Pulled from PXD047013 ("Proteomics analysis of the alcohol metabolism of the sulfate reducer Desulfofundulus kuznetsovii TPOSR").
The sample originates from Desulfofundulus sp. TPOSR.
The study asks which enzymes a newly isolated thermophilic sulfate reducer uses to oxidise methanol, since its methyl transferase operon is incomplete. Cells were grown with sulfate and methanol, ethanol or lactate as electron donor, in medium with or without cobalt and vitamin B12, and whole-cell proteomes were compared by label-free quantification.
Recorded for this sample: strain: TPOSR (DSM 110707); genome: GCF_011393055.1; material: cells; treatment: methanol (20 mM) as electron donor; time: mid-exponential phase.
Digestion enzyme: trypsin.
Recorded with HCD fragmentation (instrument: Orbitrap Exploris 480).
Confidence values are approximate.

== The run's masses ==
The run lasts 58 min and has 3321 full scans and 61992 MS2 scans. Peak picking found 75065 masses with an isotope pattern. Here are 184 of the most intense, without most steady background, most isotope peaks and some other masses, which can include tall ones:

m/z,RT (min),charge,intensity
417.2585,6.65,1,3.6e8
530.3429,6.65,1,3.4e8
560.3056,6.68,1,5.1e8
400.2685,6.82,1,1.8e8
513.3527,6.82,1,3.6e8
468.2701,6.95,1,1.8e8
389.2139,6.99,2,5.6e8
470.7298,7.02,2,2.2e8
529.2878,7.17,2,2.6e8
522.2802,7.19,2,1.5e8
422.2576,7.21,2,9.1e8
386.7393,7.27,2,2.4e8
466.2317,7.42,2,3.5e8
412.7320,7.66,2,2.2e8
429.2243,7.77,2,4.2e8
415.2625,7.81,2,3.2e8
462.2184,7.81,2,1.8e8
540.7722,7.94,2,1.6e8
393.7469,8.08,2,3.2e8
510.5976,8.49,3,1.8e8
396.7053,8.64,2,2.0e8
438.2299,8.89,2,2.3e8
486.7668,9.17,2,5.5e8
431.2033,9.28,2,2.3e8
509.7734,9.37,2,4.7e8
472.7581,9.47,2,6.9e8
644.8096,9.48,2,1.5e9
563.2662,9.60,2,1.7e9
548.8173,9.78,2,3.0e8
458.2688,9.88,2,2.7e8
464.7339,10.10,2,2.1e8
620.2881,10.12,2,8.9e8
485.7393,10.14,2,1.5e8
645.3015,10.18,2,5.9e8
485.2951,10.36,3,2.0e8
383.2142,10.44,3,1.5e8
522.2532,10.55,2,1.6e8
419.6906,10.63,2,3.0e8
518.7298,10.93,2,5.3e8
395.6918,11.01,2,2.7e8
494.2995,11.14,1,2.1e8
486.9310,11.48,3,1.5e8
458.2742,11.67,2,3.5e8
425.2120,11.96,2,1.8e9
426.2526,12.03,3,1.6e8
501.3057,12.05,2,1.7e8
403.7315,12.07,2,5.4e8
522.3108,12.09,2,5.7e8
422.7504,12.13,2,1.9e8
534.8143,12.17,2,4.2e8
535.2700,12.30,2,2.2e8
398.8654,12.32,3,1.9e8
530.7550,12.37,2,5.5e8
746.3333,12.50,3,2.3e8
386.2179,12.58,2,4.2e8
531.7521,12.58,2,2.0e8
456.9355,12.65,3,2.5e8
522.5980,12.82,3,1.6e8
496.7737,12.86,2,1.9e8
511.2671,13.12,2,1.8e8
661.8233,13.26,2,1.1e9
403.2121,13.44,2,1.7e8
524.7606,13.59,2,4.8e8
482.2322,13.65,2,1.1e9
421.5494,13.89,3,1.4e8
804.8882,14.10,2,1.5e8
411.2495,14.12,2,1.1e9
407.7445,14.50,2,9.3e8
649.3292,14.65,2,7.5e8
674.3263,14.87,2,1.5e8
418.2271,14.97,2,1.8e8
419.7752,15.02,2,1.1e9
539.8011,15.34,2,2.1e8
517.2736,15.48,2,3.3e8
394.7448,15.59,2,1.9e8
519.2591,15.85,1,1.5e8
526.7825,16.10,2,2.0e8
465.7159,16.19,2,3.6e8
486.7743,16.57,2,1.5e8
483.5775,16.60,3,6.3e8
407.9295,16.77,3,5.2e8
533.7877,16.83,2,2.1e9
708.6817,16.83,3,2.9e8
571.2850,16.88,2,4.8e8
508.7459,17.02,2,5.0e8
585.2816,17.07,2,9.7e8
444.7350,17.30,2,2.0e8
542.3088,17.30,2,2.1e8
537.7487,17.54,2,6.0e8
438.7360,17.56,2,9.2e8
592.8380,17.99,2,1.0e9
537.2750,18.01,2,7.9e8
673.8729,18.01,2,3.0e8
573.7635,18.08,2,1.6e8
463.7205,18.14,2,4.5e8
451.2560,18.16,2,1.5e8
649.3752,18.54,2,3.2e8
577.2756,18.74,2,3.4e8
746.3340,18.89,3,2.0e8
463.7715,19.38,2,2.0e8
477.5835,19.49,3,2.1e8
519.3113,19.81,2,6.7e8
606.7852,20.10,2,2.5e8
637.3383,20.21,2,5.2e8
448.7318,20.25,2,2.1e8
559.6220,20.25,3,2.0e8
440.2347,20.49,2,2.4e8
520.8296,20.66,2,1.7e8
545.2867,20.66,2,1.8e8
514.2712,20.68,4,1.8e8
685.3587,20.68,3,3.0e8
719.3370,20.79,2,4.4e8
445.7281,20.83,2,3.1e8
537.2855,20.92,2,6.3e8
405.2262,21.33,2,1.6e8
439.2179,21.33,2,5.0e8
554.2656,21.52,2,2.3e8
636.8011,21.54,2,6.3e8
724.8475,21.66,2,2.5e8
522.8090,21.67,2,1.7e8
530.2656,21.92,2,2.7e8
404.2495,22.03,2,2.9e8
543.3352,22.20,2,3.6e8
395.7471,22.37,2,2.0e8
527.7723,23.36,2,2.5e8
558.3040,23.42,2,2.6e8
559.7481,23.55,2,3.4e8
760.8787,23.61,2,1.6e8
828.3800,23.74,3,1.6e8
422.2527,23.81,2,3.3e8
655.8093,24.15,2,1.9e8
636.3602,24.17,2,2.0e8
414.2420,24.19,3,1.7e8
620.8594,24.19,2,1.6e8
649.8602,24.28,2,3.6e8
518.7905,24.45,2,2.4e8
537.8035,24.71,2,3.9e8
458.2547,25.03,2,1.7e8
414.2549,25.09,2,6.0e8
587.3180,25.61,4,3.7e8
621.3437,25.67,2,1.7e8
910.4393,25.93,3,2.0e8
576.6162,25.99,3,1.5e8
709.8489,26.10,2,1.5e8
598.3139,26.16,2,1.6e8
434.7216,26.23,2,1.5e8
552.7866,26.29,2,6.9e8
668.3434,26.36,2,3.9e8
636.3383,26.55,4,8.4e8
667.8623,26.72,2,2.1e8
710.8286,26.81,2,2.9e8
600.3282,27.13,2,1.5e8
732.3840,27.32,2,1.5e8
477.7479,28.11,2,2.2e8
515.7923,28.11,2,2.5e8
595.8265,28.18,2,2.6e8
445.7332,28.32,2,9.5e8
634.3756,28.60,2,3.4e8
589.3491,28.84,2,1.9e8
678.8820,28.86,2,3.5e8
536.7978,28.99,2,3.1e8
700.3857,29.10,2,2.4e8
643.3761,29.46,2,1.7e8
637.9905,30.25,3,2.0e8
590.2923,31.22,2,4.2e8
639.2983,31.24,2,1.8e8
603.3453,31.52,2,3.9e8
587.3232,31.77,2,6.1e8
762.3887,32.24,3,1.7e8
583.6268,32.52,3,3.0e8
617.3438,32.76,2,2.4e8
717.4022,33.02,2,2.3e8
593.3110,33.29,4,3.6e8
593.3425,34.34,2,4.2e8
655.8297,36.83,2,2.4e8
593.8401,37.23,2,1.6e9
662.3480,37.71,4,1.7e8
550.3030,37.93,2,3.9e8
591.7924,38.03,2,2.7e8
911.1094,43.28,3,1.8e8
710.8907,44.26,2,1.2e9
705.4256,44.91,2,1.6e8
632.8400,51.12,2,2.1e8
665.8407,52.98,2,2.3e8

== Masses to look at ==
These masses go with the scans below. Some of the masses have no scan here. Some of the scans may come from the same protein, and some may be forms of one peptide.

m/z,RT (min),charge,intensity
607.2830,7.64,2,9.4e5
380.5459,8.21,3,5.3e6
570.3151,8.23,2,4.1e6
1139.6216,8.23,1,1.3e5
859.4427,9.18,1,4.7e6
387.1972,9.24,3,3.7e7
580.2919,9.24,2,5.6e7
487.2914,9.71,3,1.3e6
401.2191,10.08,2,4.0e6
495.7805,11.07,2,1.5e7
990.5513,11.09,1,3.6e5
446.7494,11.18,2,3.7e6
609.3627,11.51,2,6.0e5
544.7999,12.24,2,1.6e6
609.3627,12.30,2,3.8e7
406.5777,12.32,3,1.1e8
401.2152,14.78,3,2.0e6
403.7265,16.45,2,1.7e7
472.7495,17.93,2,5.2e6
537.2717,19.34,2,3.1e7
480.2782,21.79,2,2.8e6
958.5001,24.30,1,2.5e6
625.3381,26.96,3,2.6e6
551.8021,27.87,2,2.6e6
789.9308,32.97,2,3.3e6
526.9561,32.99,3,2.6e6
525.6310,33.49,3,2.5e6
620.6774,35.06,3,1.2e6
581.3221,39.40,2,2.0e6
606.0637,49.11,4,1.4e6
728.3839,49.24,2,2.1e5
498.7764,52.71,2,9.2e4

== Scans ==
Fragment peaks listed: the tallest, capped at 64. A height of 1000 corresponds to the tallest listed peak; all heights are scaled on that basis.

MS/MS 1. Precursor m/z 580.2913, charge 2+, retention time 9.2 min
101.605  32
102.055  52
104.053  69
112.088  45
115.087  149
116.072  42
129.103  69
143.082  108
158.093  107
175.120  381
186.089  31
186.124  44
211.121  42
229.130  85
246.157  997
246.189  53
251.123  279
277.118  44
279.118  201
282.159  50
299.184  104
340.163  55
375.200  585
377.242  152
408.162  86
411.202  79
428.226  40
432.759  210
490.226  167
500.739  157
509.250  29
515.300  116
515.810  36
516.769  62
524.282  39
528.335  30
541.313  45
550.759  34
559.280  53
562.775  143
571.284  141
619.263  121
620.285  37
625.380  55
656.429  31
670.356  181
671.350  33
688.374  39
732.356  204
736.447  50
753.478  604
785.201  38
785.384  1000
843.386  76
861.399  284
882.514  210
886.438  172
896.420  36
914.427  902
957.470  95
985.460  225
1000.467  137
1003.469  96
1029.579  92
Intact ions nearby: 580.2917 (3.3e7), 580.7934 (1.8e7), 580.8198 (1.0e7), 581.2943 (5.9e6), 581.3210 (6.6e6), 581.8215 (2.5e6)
Candidate peptides:
  AARELEDEAR, 99%
Peak assignments:
102.055 immonium E
112.088 immonium R-NH3
115.087 a2
143.082 b2
158.093 y1-NH3
175.120 y1
229.130 y2-NH3
246.157 y2
282.159 b3-NH3
299.184 b3
375.200 y3
411.202 b4-NH3
428.226 b4
490.226 y4
500.739 y8-NH3^2+
509.250 y8^2+
524.282 b5-NH3
541.313 b5
571.284 prec-H2O^2+
670.356 b6
732.356 y6
785.384 b7
843.386 y7-H2O
861.399 y7
896.420 b8-H2O
914.427 b8
957.470 a9
985.460 b9
1000.467 y8-NH3

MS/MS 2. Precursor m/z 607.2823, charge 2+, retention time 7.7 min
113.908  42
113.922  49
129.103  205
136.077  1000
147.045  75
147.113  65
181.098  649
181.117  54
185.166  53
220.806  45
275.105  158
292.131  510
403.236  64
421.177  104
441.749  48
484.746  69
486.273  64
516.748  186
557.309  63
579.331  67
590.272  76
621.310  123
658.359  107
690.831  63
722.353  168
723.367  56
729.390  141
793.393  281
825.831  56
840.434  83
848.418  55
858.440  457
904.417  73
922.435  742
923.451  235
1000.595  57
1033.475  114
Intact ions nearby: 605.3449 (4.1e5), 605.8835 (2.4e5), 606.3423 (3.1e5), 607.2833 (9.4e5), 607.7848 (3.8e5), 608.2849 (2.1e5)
Candidate peptides:
  YQEATAM(ox)ANAK, 99%
Peak assignments:
129.103 y1-H2O
136.077 immonium Y
147.113 y1
275.105 b2-NH3
292.131 b2
403.236 y4
421.177 b3
486.273 y5-CH4SO
516.748 y10-H2O^2+
557.309 y6-CH4SO
621.310 y6
658.359 y7-CH4SO
722.353 y7
729.390 y8-CH4SO
793.393 y8
858.440 y9-CH4SO
904.417 y9-H2O
922.435 y9
1033.475 y10-NH3

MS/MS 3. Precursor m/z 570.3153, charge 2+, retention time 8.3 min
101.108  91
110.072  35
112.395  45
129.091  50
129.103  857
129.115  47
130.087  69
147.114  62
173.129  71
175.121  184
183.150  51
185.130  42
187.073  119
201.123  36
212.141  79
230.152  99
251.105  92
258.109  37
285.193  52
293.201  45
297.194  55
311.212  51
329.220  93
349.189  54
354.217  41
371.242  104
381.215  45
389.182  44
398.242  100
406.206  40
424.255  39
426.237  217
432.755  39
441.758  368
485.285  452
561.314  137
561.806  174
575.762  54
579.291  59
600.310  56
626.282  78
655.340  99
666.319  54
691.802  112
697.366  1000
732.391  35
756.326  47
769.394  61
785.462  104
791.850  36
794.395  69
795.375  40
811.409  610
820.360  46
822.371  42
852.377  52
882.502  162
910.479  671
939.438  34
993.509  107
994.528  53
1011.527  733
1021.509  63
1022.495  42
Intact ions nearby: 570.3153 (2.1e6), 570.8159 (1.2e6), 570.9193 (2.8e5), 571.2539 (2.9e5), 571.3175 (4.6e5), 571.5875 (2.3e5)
Candidate peptides:
  KTVNPDNPVR, 99%
Peak assignments:
101.108 a1
129.115 immonium R
173.129 internal TV-CO
175.121 y1
201.123 internal TV
212.141 b2-H2O
230.152 b2
311.212 b3-H2O
329.220 b3
349.189 y6^2+
354.217 y3-NH3
371.242 y3
406.206 y7^2+
426.237 b4-NH3
485.285 y4
561.314 prec-H2O^2+
561.806 prec-NH3^2+
600.310 y5
655.340 b6
697.366 y6
769.394 b7
811.409 y7
910.479 y8
993.509 y9-H2O
1011.527 y9

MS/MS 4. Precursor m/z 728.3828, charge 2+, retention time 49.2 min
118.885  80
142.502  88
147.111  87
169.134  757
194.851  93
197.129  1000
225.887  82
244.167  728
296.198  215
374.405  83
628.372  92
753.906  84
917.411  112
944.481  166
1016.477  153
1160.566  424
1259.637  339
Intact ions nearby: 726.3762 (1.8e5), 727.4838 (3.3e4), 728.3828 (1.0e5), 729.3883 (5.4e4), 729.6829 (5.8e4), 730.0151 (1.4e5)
Candidate peptides:
  PVVSEANMGVLDPK, 90%
Peak assignments:
147.111 y1
169.134 a2
197.129 b2
244.167 y2
296.198 b3
628.372 y6
944.481 y9
1160.566 y11
1259.637 y12

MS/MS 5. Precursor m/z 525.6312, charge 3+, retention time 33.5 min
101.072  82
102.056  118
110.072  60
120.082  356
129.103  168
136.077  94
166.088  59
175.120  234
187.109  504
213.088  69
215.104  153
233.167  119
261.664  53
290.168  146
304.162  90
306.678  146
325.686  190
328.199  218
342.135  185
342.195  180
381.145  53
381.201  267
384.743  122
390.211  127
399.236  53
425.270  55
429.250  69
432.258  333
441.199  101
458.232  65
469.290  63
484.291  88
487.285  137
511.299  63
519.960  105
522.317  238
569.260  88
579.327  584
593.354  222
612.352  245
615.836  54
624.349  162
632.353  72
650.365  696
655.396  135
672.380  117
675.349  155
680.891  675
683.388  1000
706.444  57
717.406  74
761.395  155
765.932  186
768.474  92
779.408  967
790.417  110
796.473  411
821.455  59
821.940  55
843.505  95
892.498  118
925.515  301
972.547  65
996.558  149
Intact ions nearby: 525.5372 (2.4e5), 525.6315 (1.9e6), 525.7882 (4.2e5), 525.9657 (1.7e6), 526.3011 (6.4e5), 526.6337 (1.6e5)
Candidate peptides:
  DVIRQAIEAFKER, 99%
Peak assignments:
101.072 immonium Q
102.056 immonium E
120.082 immonium F
175.120 y1
187.109 a2
215.104 b2
290.168 y4^2+
304.162 y2
306.678 b5^2+
325.686 y5^2+
342.195 b6^2+
381.201 y6-H2O^2+
390.211 y6^2+
432.258 y3
469.290 internal IRQA
484.291 b4
487.285 y12^3+
519.960 prec-NH3^3+
579.327 y4
612.352 b5
615.836 y10-NH3^2+
624.349 y10^2+
632.353 y5-H2O
650.365 y5
655.396 a6
672.380 y11-NH3^2+
680.891 y11^2+
683.388 b6
761.395 y6-H2O
768.474 a7
779.408 y6
796.473 b7
892.498 y7
925.515 b8
996.558 b9

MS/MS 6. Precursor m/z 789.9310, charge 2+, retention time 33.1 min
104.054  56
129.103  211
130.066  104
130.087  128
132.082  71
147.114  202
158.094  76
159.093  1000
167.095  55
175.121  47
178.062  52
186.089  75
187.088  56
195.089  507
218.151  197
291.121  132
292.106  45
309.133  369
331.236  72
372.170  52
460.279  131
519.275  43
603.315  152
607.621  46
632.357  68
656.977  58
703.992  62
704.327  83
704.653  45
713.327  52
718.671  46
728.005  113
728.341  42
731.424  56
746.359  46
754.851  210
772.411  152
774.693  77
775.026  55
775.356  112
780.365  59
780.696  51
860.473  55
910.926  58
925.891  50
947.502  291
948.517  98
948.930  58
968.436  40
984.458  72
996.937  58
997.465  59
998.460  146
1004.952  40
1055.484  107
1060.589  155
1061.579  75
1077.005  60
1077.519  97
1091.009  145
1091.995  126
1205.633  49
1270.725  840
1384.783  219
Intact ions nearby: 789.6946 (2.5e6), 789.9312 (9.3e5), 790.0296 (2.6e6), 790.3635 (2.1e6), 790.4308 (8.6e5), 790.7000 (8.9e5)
Candidate peptides:
  GHNPLLSEMIVAAAR, 99%
Peak assignments:
104.054 immonium M
158.094 y1-NH3
167.095 a2
175.121 y1
195.089 b2
291.121 b3-H2O
292.106 b3-NH3
309.133 b3
519.275 b5
632.357 b6
731.424 y7
860.473 y8
947.502 y9
1060.589 y10
1270.725 y12
1384.783 y13

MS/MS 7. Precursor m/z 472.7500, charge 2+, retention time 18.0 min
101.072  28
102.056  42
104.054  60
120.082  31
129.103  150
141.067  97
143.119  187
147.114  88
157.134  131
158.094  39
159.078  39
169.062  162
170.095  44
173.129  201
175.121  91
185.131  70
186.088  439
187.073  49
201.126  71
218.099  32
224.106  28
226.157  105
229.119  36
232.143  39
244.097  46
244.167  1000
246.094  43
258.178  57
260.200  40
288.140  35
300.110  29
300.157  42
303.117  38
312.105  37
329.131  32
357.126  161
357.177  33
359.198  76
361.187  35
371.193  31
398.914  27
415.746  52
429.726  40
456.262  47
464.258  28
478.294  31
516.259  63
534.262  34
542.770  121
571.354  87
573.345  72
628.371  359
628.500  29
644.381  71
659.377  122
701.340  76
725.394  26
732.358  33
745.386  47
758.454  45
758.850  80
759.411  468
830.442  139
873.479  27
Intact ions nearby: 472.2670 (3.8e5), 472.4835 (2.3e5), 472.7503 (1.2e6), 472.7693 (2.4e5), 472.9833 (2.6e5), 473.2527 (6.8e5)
Compared with scan 4, the neutral mass is about 511.27 Da lighter. Shared peaks include that scan's y1, y2 and y6.
Candidate peptides:
  ANMGVLDPK, 99%
Peak assignments:
104.054 immonium M
129.103 y1-H2O
147.114 y1
158.094 a2
169.062 b2-NH3
186.088 b2
201.126 internal LD-CO
218.099 internal NM-CO
226.157 y2-H2O
229.119 internal LD
244.167 y2
246.094 internal NM
288.140 internal MGV
300.110 b3-NH3
303.117 internal NMG
357.126 b4-NH3
359.198 y3
571.354 y5
628.371 y6
701.340 b7
759.411 y7

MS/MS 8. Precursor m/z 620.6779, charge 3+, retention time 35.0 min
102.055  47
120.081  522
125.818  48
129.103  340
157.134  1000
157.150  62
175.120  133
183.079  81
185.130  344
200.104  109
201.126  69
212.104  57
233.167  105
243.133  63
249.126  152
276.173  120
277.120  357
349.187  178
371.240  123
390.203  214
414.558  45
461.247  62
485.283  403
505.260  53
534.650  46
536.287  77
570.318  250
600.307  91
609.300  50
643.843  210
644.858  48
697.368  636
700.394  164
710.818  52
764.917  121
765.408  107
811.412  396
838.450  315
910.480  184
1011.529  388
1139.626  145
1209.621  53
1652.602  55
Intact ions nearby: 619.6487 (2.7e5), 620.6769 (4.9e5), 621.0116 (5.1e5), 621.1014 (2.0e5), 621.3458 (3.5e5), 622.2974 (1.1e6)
Against scan 3, this peptide measures about 720.40 Da heavier. Shared peaks include scan 3's y1, y3, y4, y6, y6^2+, y7, y8 and y9.
Candidate peptides:
  AIFELFKTVNPDNPVR, 99%
Peak assignments:
102.055 immonium E
120.081 immonium F
157.134 a2
175.120 y1
185.130 b2
201.126 internal TV
212.104 internal NP
243.133 internal EL
249.126 internal FE-CO
276.173 internal FK
277.120 internal FE
349.187 y6^2+
371.240 y3
390.203 internal IFE
461.247 b4
485.283 y4
570.318 y10^2+
697.368 y6
700.394 y12^2+
764.917 y13^2+
811.412 y7
838.450 y14^2+
910.480 y8
1011.529 y9
1139.626 y10

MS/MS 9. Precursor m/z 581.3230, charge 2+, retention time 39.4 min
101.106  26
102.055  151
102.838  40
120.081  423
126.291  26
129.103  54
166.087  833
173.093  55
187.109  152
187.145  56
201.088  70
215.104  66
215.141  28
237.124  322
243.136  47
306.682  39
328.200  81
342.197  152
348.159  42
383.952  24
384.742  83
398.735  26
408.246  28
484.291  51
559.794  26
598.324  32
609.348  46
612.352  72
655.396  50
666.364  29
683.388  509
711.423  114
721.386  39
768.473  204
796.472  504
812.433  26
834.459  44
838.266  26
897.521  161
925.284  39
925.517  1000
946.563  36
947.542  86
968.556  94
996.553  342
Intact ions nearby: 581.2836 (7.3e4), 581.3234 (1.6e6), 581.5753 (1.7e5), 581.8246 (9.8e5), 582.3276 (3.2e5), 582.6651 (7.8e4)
Relative to scan 5, the neutral mass is about 413.24 Da lighter. The peaks in common include scan 5's b4, b5, b5^2+, b6, b6^2+, b7, b8 and b9. Shifted by that mass: that scan's y4 to 166.087 (y1 here), y5 to 237.124 (y2 here).
Candidate peptides:
  DVIRQAIEAF, 99%
Peak assignments:
102.055 immonium E
120.081 immonium F
166.087 y1
173.093 internal EA-CO
187.109 a2
201.088 internal EA
215.104 b2
215.141 internal IE-CO
237.124 y2
243.136 internal IE
306.682 b5^2+
342.197 b6^2+
348.159 y3-H2O
484.291 b4
612.352 b5
655.396 a6
666.364 b6-NH3
683.388 b6
768.473 a7
796.472 b7
834.459 y7
897.521 a8
925.517 b8
947.542 y8
968.556 a9
996.553 b9

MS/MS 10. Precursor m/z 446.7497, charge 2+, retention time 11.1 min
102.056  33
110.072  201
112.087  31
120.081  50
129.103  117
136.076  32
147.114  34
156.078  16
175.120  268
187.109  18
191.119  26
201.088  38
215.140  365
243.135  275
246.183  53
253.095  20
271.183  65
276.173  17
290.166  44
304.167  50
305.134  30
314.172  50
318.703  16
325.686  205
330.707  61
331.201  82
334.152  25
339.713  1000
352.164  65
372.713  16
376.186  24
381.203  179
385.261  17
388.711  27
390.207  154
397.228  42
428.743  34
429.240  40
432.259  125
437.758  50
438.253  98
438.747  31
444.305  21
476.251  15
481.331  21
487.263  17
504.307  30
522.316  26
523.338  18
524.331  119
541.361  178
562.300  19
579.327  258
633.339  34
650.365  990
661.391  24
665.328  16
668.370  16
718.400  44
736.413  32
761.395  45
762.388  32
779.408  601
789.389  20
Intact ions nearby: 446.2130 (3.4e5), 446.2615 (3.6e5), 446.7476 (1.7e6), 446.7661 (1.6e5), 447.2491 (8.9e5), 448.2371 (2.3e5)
Compared with scan 5, the neutral mass is about 682.39 Da lighter. The peaks in common include scan 5's y1, y3, y4, y4^2+, y5, y5^2+, y6 and y6^2+. Shifted by that mass: that scan's b8 to 243.135 (b2 here), b9 to 314.172 (b3 here).
Candidate peptides:
  IEAFKER, 99%
Peak assignments:
102.056 immonium E
112.087 immonium R-NH3
120.081 immonium F
175.120 y1
201.088 internal EA
215.140 a2
243.135 b2
276.173 internal FK
290.166 y4^2+
314.172 b3
325.686 y5^2+
381.203 y6-H2O^2+
390.207 y6^2+
432.259 y3
476.251 internal EAFK
562.300 y4-NH3
579.327 y4
633.339 y5-NH3
650.365 y5
761.395 y6-H2O
762.388 y6-NH3
779.408 y6

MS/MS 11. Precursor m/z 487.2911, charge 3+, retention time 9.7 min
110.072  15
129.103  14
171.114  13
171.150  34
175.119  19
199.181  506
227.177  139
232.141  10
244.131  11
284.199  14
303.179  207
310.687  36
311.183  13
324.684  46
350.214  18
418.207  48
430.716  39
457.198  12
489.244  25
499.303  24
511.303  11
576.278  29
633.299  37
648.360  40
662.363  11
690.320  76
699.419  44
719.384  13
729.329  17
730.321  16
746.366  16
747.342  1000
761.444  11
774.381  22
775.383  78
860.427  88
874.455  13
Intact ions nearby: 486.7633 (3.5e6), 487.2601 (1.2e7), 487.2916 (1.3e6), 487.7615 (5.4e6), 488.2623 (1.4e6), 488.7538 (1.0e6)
Candidate peptides:
  GTRPVHIPNVKNK, 90%
Peak assignments:
110.072 immonium H
129.103 y1-H2O
244.131 y2-NH3
324.684 b6^2+
350.214 y6^2+
511.303 b5
648.360 b6
699.419 y6
761.444 b7

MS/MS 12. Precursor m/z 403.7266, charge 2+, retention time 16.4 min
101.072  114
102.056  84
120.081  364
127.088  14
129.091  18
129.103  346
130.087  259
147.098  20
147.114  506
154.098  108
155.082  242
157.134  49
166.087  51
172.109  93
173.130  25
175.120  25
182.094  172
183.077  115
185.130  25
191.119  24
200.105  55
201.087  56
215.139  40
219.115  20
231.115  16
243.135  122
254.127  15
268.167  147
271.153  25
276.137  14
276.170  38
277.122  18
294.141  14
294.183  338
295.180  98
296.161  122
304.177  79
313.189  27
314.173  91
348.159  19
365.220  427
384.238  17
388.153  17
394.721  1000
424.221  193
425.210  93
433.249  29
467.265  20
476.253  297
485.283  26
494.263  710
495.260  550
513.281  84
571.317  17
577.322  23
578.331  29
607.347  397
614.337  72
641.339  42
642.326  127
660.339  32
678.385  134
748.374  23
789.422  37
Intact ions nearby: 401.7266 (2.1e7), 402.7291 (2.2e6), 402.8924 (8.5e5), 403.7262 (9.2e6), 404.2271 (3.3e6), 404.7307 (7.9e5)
Candidate peptides:
  QAIEAFK, 99%
Peak assignments:
101.072 a1
102.056 immonium E
120.081 immonium F
129.103 y1-H2O
130.087 y1-NH3
147.114 y1
157.134 internal AI-CO
172.109 a2
182.094 b2-H2O
183.077 b2-NH3
185.130 internal AI
191.119 internal AF-CO
200.105 b2
201.087 internal EA
215.139 internal IE-CO
219.115 internal AF
243.135 internal IE
276.170 y2-H2O
294.183 y2
295.180 b3-H2O
296.161 b3-NH3
304.177 y5^2+
313.189 b3
314.173 internal AIE
348.159 internal EAF
365.220 y3
394.721 prec-H2O^2+
424.221 b4-H2O
425.210 b4-NH3
476.253 y4-H2O
494.263 y4
495.260 b5-H2O
607.347 y5
642.326 b6-H2O
660.339 b6
678.385 y6

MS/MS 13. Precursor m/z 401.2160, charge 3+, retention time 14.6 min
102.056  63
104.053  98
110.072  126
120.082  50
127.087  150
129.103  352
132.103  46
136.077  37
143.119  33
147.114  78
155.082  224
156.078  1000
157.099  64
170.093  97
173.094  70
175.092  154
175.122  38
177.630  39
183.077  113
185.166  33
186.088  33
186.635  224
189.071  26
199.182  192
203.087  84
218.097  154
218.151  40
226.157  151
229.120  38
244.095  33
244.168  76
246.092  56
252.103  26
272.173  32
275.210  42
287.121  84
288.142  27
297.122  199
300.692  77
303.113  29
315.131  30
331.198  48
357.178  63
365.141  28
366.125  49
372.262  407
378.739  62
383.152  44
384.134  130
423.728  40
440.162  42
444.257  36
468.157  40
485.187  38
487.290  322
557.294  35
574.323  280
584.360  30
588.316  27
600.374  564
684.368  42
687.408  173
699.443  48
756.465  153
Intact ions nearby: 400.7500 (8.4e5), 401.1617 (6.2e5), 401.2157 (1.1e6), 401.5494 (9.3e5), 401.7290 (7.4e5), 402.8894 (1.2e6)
Candidate peptides:
  EANMGVLDPKK, 99%
Peak assignments:
102.056 a1
104.053 immonium M
129.103 y1-H2O
147.114 y1
173.094 a2
183.077 b2-H2O
186.635 y3^2+
275.210 y2
297.122 b3-H2O
300.692 y5^2+
303.113 internal NMG
315.131 b3
372.262 y3
378.739 y7^2+
444.257 y8^2+
485.187 b5-H2O
487.290 y4
600.374 y5
699.443 y6
756.465 y7

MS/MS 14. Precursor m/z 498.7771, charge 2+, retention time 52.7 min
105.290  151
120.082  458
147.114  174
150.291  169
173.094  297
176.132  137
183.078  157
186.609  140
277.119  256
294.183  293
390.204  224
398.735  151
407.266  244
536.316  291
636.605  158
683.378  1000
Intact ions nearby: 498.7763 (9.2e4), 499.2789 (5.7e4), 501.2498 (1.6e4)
Candidate peptides:
  EAIFELFK, 99%
Peak assignments:
120.082 immonium F
147.114 y1
173.094 a2
183.078 b2-H2O
277.119 internal FE
294.183 y2
390.204 internal IFE
398.735 y6^2+
407.266 y3
536.316 y4
683.378 y5

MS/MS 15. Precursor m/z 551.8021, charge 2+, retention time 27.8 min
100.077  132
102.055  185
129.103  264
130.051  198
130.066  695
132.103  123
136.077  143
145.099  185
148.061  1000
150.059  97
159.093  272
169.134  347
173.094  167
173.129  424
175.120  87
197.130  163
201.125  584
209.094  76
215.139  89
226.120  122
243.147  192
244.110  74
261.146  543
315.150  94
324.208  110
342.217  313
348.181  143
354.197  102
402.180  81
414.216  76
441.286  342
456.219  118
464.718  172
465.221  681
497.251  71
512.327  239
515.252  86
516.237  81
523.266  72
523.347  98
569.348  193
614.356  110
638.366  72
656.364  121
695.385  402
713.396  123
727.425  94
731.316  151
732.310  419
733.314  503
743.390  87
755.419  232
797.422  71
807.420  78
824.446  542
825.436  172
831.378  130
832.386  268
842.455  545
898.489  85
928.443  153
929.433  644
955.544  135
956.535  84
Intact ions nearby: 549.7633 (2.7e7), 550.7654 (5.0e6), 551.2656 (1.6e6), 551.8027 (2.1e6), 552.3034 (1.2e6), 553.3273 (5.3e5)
Candidate peptides:
  NKVVAGWSLE, 99%
Peak assignments:
102.055 immonium E
130.051 y1-H2O
148.061 y1
159.093 immonium W
226.120 b2-NH3
243.147 b2
261.146 y2
315.150 internal AGW
324.208 b3-H2O
342.217 b3
348.181 y3
402.180 internal AGWS
414.216 internal VAGW
441.286 b4
512.327 b5
569.348 b6
743.390 y7-H2O
755.419 b7
824.446 b8-H2O
825.436 b8-NH3
842.455 b8
955.544 b9

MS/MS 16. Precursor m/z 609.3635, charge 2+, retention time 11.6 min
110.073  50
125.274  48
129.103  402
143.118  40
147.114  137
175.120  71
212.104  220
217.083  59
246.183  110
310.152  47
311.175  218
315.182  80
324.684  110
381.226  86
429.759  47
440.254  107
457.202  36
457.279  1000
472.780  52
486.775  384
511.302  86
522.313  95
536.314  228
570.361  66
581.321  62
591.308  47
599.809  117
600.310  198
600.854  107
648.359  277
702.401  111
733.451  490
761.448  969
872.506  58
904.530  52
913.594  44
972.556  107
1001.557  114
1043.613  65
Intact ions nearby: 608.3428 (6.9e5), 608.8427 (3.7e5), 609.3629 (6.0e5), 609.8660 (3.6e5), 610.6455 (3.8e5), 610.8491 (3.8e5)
Compared with scan 11, the neutral mass is about 242.14 Da lighter. The peaks in common include scan 11's b5, b6, b6^2+ and b7. Shifted by that mass: that scan's y6 to 457.279 (y4 here).
Candidate peptides:
  GTRPVHIPNVK, 99%
Peak assignments:
110.073 immonium H
129.103 y1-H2O
147.114 y1
212.104 internal PN
246.183 y2
311.175 internal PNV
315.182 b3
324.684 b6^2+
381.226 b7^2+
429.759 b8^2+
440.254 y4-NH3
457.279 y4
486.775 b9^2+
511.302 b5
536.314 b10^2+
570.361 y5
600.854 prec-NH3^2+
648.359 b6
733.451 a7
761.448 b7
972.556 b9

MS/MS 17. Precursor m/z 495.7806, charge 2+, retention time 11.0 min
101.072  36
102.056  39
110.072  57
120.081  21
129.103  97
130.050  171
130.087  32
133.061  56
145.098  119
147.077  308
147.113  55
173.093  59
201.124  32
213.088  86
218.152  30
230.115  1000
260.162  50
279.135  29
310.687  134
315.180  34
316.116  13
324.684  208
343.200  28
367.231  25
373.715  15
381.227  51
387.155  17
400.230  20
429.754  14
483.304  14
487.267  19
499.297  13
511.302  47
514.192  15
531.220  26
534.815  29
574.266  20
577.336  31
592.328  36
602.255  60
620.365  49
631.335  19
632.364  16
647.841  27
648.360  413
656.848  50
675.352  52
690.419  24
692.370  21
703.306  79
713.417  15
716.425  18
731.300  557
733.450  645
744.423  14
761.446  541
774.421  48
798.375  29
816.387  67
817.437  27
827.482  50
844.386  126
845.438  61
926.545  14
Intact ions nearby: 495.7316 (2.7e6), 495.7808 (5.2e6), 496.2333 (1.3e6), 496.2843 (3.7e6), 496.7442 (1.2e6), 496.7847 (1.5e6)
Compared with scan 16, this peptide measures about 227.17 Da lighter. The peaks in common include that scan's b3, b5, b6, b6^2+, b7, b7^2+ and b8^2+. Moved by the same mass: that scan's y4 to 230.115 (y2 here), y5 to 343.200 (y3 here).
Candidate peptides:
  GTRPVHIPN, 98%
Peak assignments:
110.072 immonium H
133.061 y1
213.088 y2-NH3
230.115 y2
315.180 b3
324.684 b6^2+
343.200 y3
381.227 b7^2+
429.754 b8^2+
483.304 a5
487.267 prec-NH3^2+
511.302 b5
620.365 a6
631.335 b6-NH3
648.360 b6
733.450 a7
744.423 b7-NH3
761.446 b7

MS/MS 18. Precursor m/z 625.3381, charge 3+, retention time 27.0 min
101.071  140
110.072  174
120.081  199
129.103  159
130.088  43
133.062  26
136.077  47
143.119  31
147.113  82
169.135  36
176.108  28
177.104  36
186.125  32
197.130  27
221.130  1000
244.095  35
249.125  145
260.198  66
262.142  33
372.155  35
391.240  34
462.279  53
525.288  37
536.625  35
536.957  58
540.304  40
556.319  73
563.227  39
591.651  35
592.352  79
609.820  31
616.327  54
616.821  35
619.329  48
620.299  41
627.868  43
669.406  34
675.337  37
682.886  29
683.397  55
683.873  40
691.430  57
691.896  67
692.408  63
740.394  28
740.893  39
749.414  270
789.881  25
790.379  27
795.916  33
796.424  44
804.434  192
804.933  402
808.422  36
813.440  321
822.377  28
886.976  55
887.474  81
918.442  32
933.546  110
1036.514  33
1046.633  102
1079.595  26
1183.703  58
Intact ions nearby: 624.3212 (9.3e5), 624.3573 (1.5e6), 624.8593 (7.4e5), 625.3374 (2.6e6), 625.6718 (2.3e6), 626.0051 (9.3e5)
Candidate peptides:
  TFQDQAHLEITKAMLK, 99%
Peak assignments:
101.071 immonium Q
110.072 immonium H
120.081 immonium F
129.103 y1-H2O
130.088 y1-NH3
147.113 y1
221.130 a2
244.095 internal QD
249.125 b2
260.198 y2
372.155 internal QDQ
391.240 y3
462.279 y4
591.651 y15^3+
592.352 y10^2+
619.329 prec-H2O^3+
627.868 y11^2+
682.886 y12-H2O^2+
691.430 y6
691.896 y12^2+
740.893 y13-NH3^2+
749.414 y13^2+
804.434 y14-H2O^2+
804.933 y14-NH3^2+
813.440 y14^2+
886.976 y15^2+
887.474 y15^2+ isotope
933.546 y8
1046.633 y9
1183.703 y10

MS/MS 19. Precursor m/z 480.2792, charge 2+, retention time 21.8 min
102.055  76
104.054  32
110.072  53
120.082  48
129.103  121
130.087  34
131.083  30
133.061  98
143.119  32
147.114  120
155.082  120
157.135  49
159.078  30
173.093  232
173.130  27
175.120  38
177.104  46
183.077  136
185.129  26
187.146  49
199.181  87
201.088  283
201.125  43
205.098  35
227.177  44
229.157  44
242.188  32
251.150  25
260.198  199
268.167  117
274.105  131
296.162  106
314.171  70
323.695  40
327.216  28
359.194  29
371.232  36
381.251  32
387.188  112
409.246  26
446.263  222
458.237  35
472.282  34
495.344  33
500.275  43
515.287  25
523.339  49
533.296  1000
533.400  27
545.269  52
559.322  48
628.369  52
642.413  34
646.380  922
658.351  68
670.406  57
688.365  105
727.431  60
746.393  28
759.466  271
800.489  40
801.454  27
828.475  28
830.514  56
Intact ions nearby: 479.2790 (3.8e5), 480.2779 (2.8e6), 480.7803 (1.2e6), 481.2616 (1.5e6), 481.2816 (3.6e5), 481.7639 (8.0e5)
Candidate peptides:
  EAILSGELK, 99%
Peak assignments:
102.055 a1
129.103 y1-H2O
130.087 y1-NH3
147.114 y1
157.135 internal AI-CO
173.093 a2
173.130 internal LS-CO
183.077 b2-H2O
185.129 internal AI
199.181 internal IL-CO
201.088 b2
201.125 internal LS
227.177 internal IL
242.188 y2-H2O
260.198 y2
274.105 internal SGE
296.162 b3-H2O
314.171 b3
323.695 y6^2+
371.232 y3-H2O
387.188 internal LSGE
409.246 b4-H2O
446.263 y4
515.287 y5-H2O
533.296 y5
628.369 y6-H2O
646.380 y6
759.466 y7

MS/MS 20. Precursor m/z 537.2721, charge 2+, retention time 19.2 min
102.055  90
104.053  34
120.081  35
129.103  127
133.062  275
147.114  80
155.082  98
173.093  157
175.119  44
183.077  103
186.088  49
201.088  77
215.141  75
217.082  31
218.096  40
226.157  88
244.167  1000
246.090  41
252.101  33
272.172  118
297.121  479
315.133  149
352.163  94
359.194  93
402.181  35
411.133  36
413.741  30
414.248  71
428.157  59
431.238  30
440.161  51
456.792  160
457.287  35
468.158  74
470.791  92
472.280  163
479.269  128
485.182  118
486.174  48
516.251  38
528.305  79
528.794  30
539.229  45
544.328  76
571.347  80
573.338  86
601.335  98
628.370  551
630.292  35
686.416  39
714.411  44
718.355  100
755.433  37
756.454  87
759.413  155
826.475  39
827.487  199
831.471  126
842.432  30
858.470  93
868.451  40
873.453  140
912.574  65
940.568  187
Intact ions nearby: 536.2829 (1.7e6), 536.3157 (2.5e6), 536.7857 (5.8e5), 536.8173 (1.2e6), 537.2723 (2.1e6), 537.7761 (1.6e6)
Relative to scan 13, the neutral mass is about 128.10 Da lighter. Shared peaks include that scan's b3 and y1. Moved by the same mass: that scan's y3 to 244.167 (y2 here), y4 to 359.194 (y3 here), y5 to 472.280 (y4 here), y6 to 571.347 (y5 here), y7 to 628.370 (y6 here).
Candidate peptides:
  EANMGVLDPK, 99%
Peak assignments:
102.055 a1
104.053 immonium M
129.103 y1-H2O
147.114 y1
173.093 a2
183.077 b2-H2O
186.088 internal AN
201.088 b2
218.096 internal NM-CO
226.157 y2-H2O
244.167 y2
246.090 internal NM
297.121 b3-H2O
315.133 b3
359.194 y3
402.181 internal NMGV
472.280 y4
485.182 b5-H2O
571.347 y5
628.370 y6
759.413 y7
873.453 y8

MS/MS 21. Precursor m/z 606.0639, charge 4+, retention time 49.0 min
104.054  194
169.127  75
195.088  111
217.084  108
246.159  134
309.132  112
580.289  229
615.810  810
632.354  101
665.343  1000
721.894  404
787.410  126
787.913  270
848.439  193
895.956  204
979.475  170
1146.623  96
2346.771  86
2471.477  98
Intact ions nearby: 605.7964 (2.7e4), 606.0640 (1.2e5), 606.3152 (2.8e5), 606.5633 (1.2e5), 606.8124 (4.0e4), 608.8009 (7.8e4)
Compared with scan 6, this peptide measures about 842.38 Da heavier. Recurring here: scan 6's b2, b3 and b6.
Candidate peptides:
  GHNPLLSEMIVAAARELEDEAR, 90%
Peak assignments:
104.054 immonium M
195.088 b2
217.084 internal SE
246.159 y2
309.132 b3
580.289 y10^2+
615.810 y11^2+
632.354 b6
665.343 y12^2+
721.894 y13^2+
787.410 y14^2+
848.439 b8
979.475 b9

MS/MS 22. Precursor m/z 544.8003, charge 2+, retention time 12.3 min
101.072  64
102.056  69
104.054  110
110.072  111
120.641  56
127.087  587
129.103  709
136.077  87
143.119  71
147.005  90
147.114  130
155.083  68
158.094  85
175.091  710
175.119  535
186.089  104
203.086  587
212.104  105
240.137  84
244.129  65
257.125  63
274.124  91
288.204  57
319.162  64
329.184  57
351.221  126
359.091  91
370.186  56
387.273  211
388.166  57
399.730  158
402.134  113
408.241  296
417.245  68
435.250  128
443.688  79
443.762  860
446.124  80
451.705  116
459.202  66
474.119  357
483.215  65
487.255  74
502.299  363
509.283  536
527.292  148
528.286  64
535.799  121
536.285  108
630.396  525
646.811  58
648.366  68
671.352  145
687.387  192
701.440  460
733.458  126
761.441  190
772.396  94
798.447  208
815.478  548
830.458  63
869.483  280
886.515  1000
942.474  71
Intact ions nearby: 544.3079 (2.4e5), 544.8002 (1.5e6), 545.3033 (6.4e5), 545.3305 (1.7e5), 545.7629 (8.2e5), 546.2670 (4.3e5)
Candidate peptides:
  AMANAKDVIR, 99%
Peak assignments:
104.054 immonium M
158.094 y1-NH3
175.091 a2
175.119 y1
186.089 internal AN
203.086 b2
244.129 internal KD
257.125 internal ANA
274.124 b3
288.204 y2
351.221 y6^2+
387.273 y3
388.166 b4
399.730 y7-NH3^2+
408.241 y7^2+
435.250 y8-NH3^2+
443.762 y8^2+
459.202 b5
502.299 y4
509.283 y9^2+
535.799 prec-H2O^2+
536.285 prec-NH3^2+
630.396 y5
701.440 y6
798.447 y7-NH3
815.478 y7
869.483 y8-NH3
886.515 y8

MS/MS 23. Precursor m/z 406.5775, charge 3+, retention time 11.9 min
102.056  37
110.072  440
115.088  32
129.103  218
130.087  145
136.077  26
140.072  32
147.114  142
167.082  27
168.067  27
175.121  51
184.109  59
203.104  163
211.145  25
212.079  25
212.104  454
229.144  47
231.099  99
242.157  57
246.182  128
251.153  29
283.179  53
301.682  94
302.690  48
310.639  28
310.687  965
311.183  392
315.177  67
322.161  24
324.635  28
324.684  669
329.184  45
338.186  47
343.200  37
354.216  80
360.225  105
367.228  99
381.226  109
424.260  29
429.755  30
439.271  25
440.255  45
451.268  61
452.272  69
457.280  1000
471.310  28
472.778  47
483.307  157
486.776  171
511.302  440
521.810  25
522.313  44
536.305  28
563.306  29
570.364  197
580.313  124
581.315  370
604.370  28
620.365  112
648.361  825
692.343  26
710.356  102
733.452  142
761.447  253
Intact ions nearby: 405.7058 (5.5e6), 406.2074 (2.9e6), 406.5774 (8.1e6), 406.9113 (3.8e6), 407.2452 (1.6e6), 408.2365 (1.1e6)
Same neutral mass as scan 16, in a different charge state and at about the same time. Recurring here: scan 16's b7^2+, b8^2+, b9^2+, b10^2+, y1, y2, y4 and y5.
Candidate peptides:
  GTRPVHIPNVK, 99%
Peak assignments:
110.072 immonium H
129.103 y1-H2O
130.087 y1-NH3
147.114 y1
184.109 internal PN-CO
211.145 internal IP
212.104 internal PN
229.144 y4^2+
246.182 y2
251.153 internal HI
315.177 b3
324.684 b6^2+
343.200 y3-NH3
354.216 y6^2+
360.225 y3
381.226 b7^2+
424.260 internal IPNV
429.755 b8^2+
439.271 y4-H2O
440.255 y4-NH3
452.272 y8^2+
457.280 y4
483.307 a5
486.776 b9^2+
511.302 b5
521.810 y9-NH3^2+
536.305 b10^2+
570.364 y5
620.365 a6
648.361 b6
733.452 a7
761.447 b7

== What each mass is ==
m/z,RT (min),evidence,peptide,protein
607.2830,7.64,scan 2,YQEATAM(ox)ANAK,Carbon monoxide dehydrogenase (A0A1M6DNC7)
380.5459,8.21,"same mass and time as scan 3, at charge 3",KTVNPDNPVR,Carbon monoxide dehydrogenase (A0A1M6DNC7)
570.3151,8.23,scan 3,KTVNPDNPVR,Carbon monoxide dehydrogenase (A0A1M6DNC7)
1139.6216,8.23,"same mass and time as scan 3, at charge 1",KTVNPDNPVR,Carbon monoxide dehydrogenase (A0A1M6DNC7)
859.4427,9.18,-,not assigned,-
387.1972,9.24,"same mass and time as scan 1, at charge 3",AARELEDEAR,Carbon monoxide dehydrogenase (A0A1M6DNC7)
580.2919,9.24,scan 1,AARELEDEAR,Carbon monoxide dehydrogenase (A0A1M6DNC7)
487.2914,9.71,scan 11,GTRPVHIPNVKNK,Carbon monoxide dehydrogenase (A0A1M6DNC7)
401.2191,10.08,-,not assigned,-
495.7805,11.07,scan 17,GTRPVHIPN,Carbon monoxide dehydrogenase (A0A1M6DNC7)
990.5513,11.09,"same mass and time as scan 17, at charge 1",GTRPVHIPN,Carbon monoxide dehydrogenase (A0A1M6DNC7)
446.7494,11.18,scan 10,IEAFKER,Carbon monoxide dehydrogenase (A0A1M6DNC7)
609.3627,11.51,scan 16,GTRPVHIPNVK,Carbon monoxide dehydrogenase (A0A1M6DNC7)
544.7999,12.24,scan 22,AMANAKDVIR,Carbon monoxide dehydrogenase (A0A1M6DNC7)
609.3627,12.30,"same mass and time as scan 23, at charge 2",GTRPVHIPNVK,Carbon monoxide dehydrogenase (A0A1M6DNC7)
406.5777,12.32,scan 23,GTRPVHIPNVK,Carbon monoxide dehydrogenase (A0A1M6DNC7)
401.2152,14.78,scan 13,EANMGVLDPKK,Carbon monoxide dehydrogenase (A0A1M6DNC7)
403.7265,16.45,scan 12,QAIEAFK,Carbon monoxide dehydrogenase (A0A1M6DNC7)
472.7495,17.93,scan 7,ANMGVLDPK,Carbon monoxide dehydrogenase (A0A1M6DNC7)
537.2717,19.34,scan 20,EANMGVLDPK,Carbon monoxide dehydrogenase (A0A1M6DNC7)
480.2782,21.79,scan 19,EAILSGELK,Carbon monoxide dehydrogenase (A0A1M6DNC7)
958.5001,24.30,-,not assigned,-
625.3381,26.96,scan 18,TFQDQAHLEITKAMLK,Carbon monoxide dehydrogenase (A0A1M6DNC7)
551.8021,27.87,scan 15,NKVVAGWSLE,Carbon monoxide dehydrogenase (A0A1M6DNC7)
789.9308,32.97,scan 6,GHNPLLSEMIVAAAR,Carbon monoxide dehydrogenase (A0A1M6DNC7)
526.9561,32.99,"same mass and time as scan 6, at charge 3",GHNPLLSEMIVAAAR,Carbon monoxide dehydrogenase (A0A1M6DNC7)
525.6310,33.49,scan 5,DVIRQAIEAFKER,Carbon monoxide dehydrogenase (A0A1M6DNC7)
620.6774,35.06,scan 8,AIFELFKTVNPDNPVR,Carbon monoxide dehydrogenase (A0A1M6DNC7)
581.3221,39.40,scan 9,DVIRQAIEAF,Carbon monoxide dehydrogenase (A0A1M6DNC7)
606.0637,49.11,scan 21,GHNPLLSEMIVAAARELEDEAR,Carbon monoxide dehydrogenase (A0A1M6DNC7)
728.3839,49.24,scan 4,PVVSEANMGVLDPK,Carbon monoxide dehydrogenase (A0A1M6DNC7)
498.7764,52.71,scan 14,EAIFELFK,Carbon monoxide dehydrogenase (A0A1M6DNC7)

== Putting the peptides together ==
- Scans 1, 2, 3, 4, 5, 6, 7, 8, 9, 10, 11, 12, 13, 14, 15, 16, 17, 18, 19, 20, 21, 22 and 23: 22 peptides of Carbon monoxide dehydrogenase (SAMN02745219_00981, A0A1M6DNC7, Desulfofundulus thermosubterraneus). These scans cover residues 262-276, 283-304, 389-449, 453-461 and 474-489 of its 673 residues.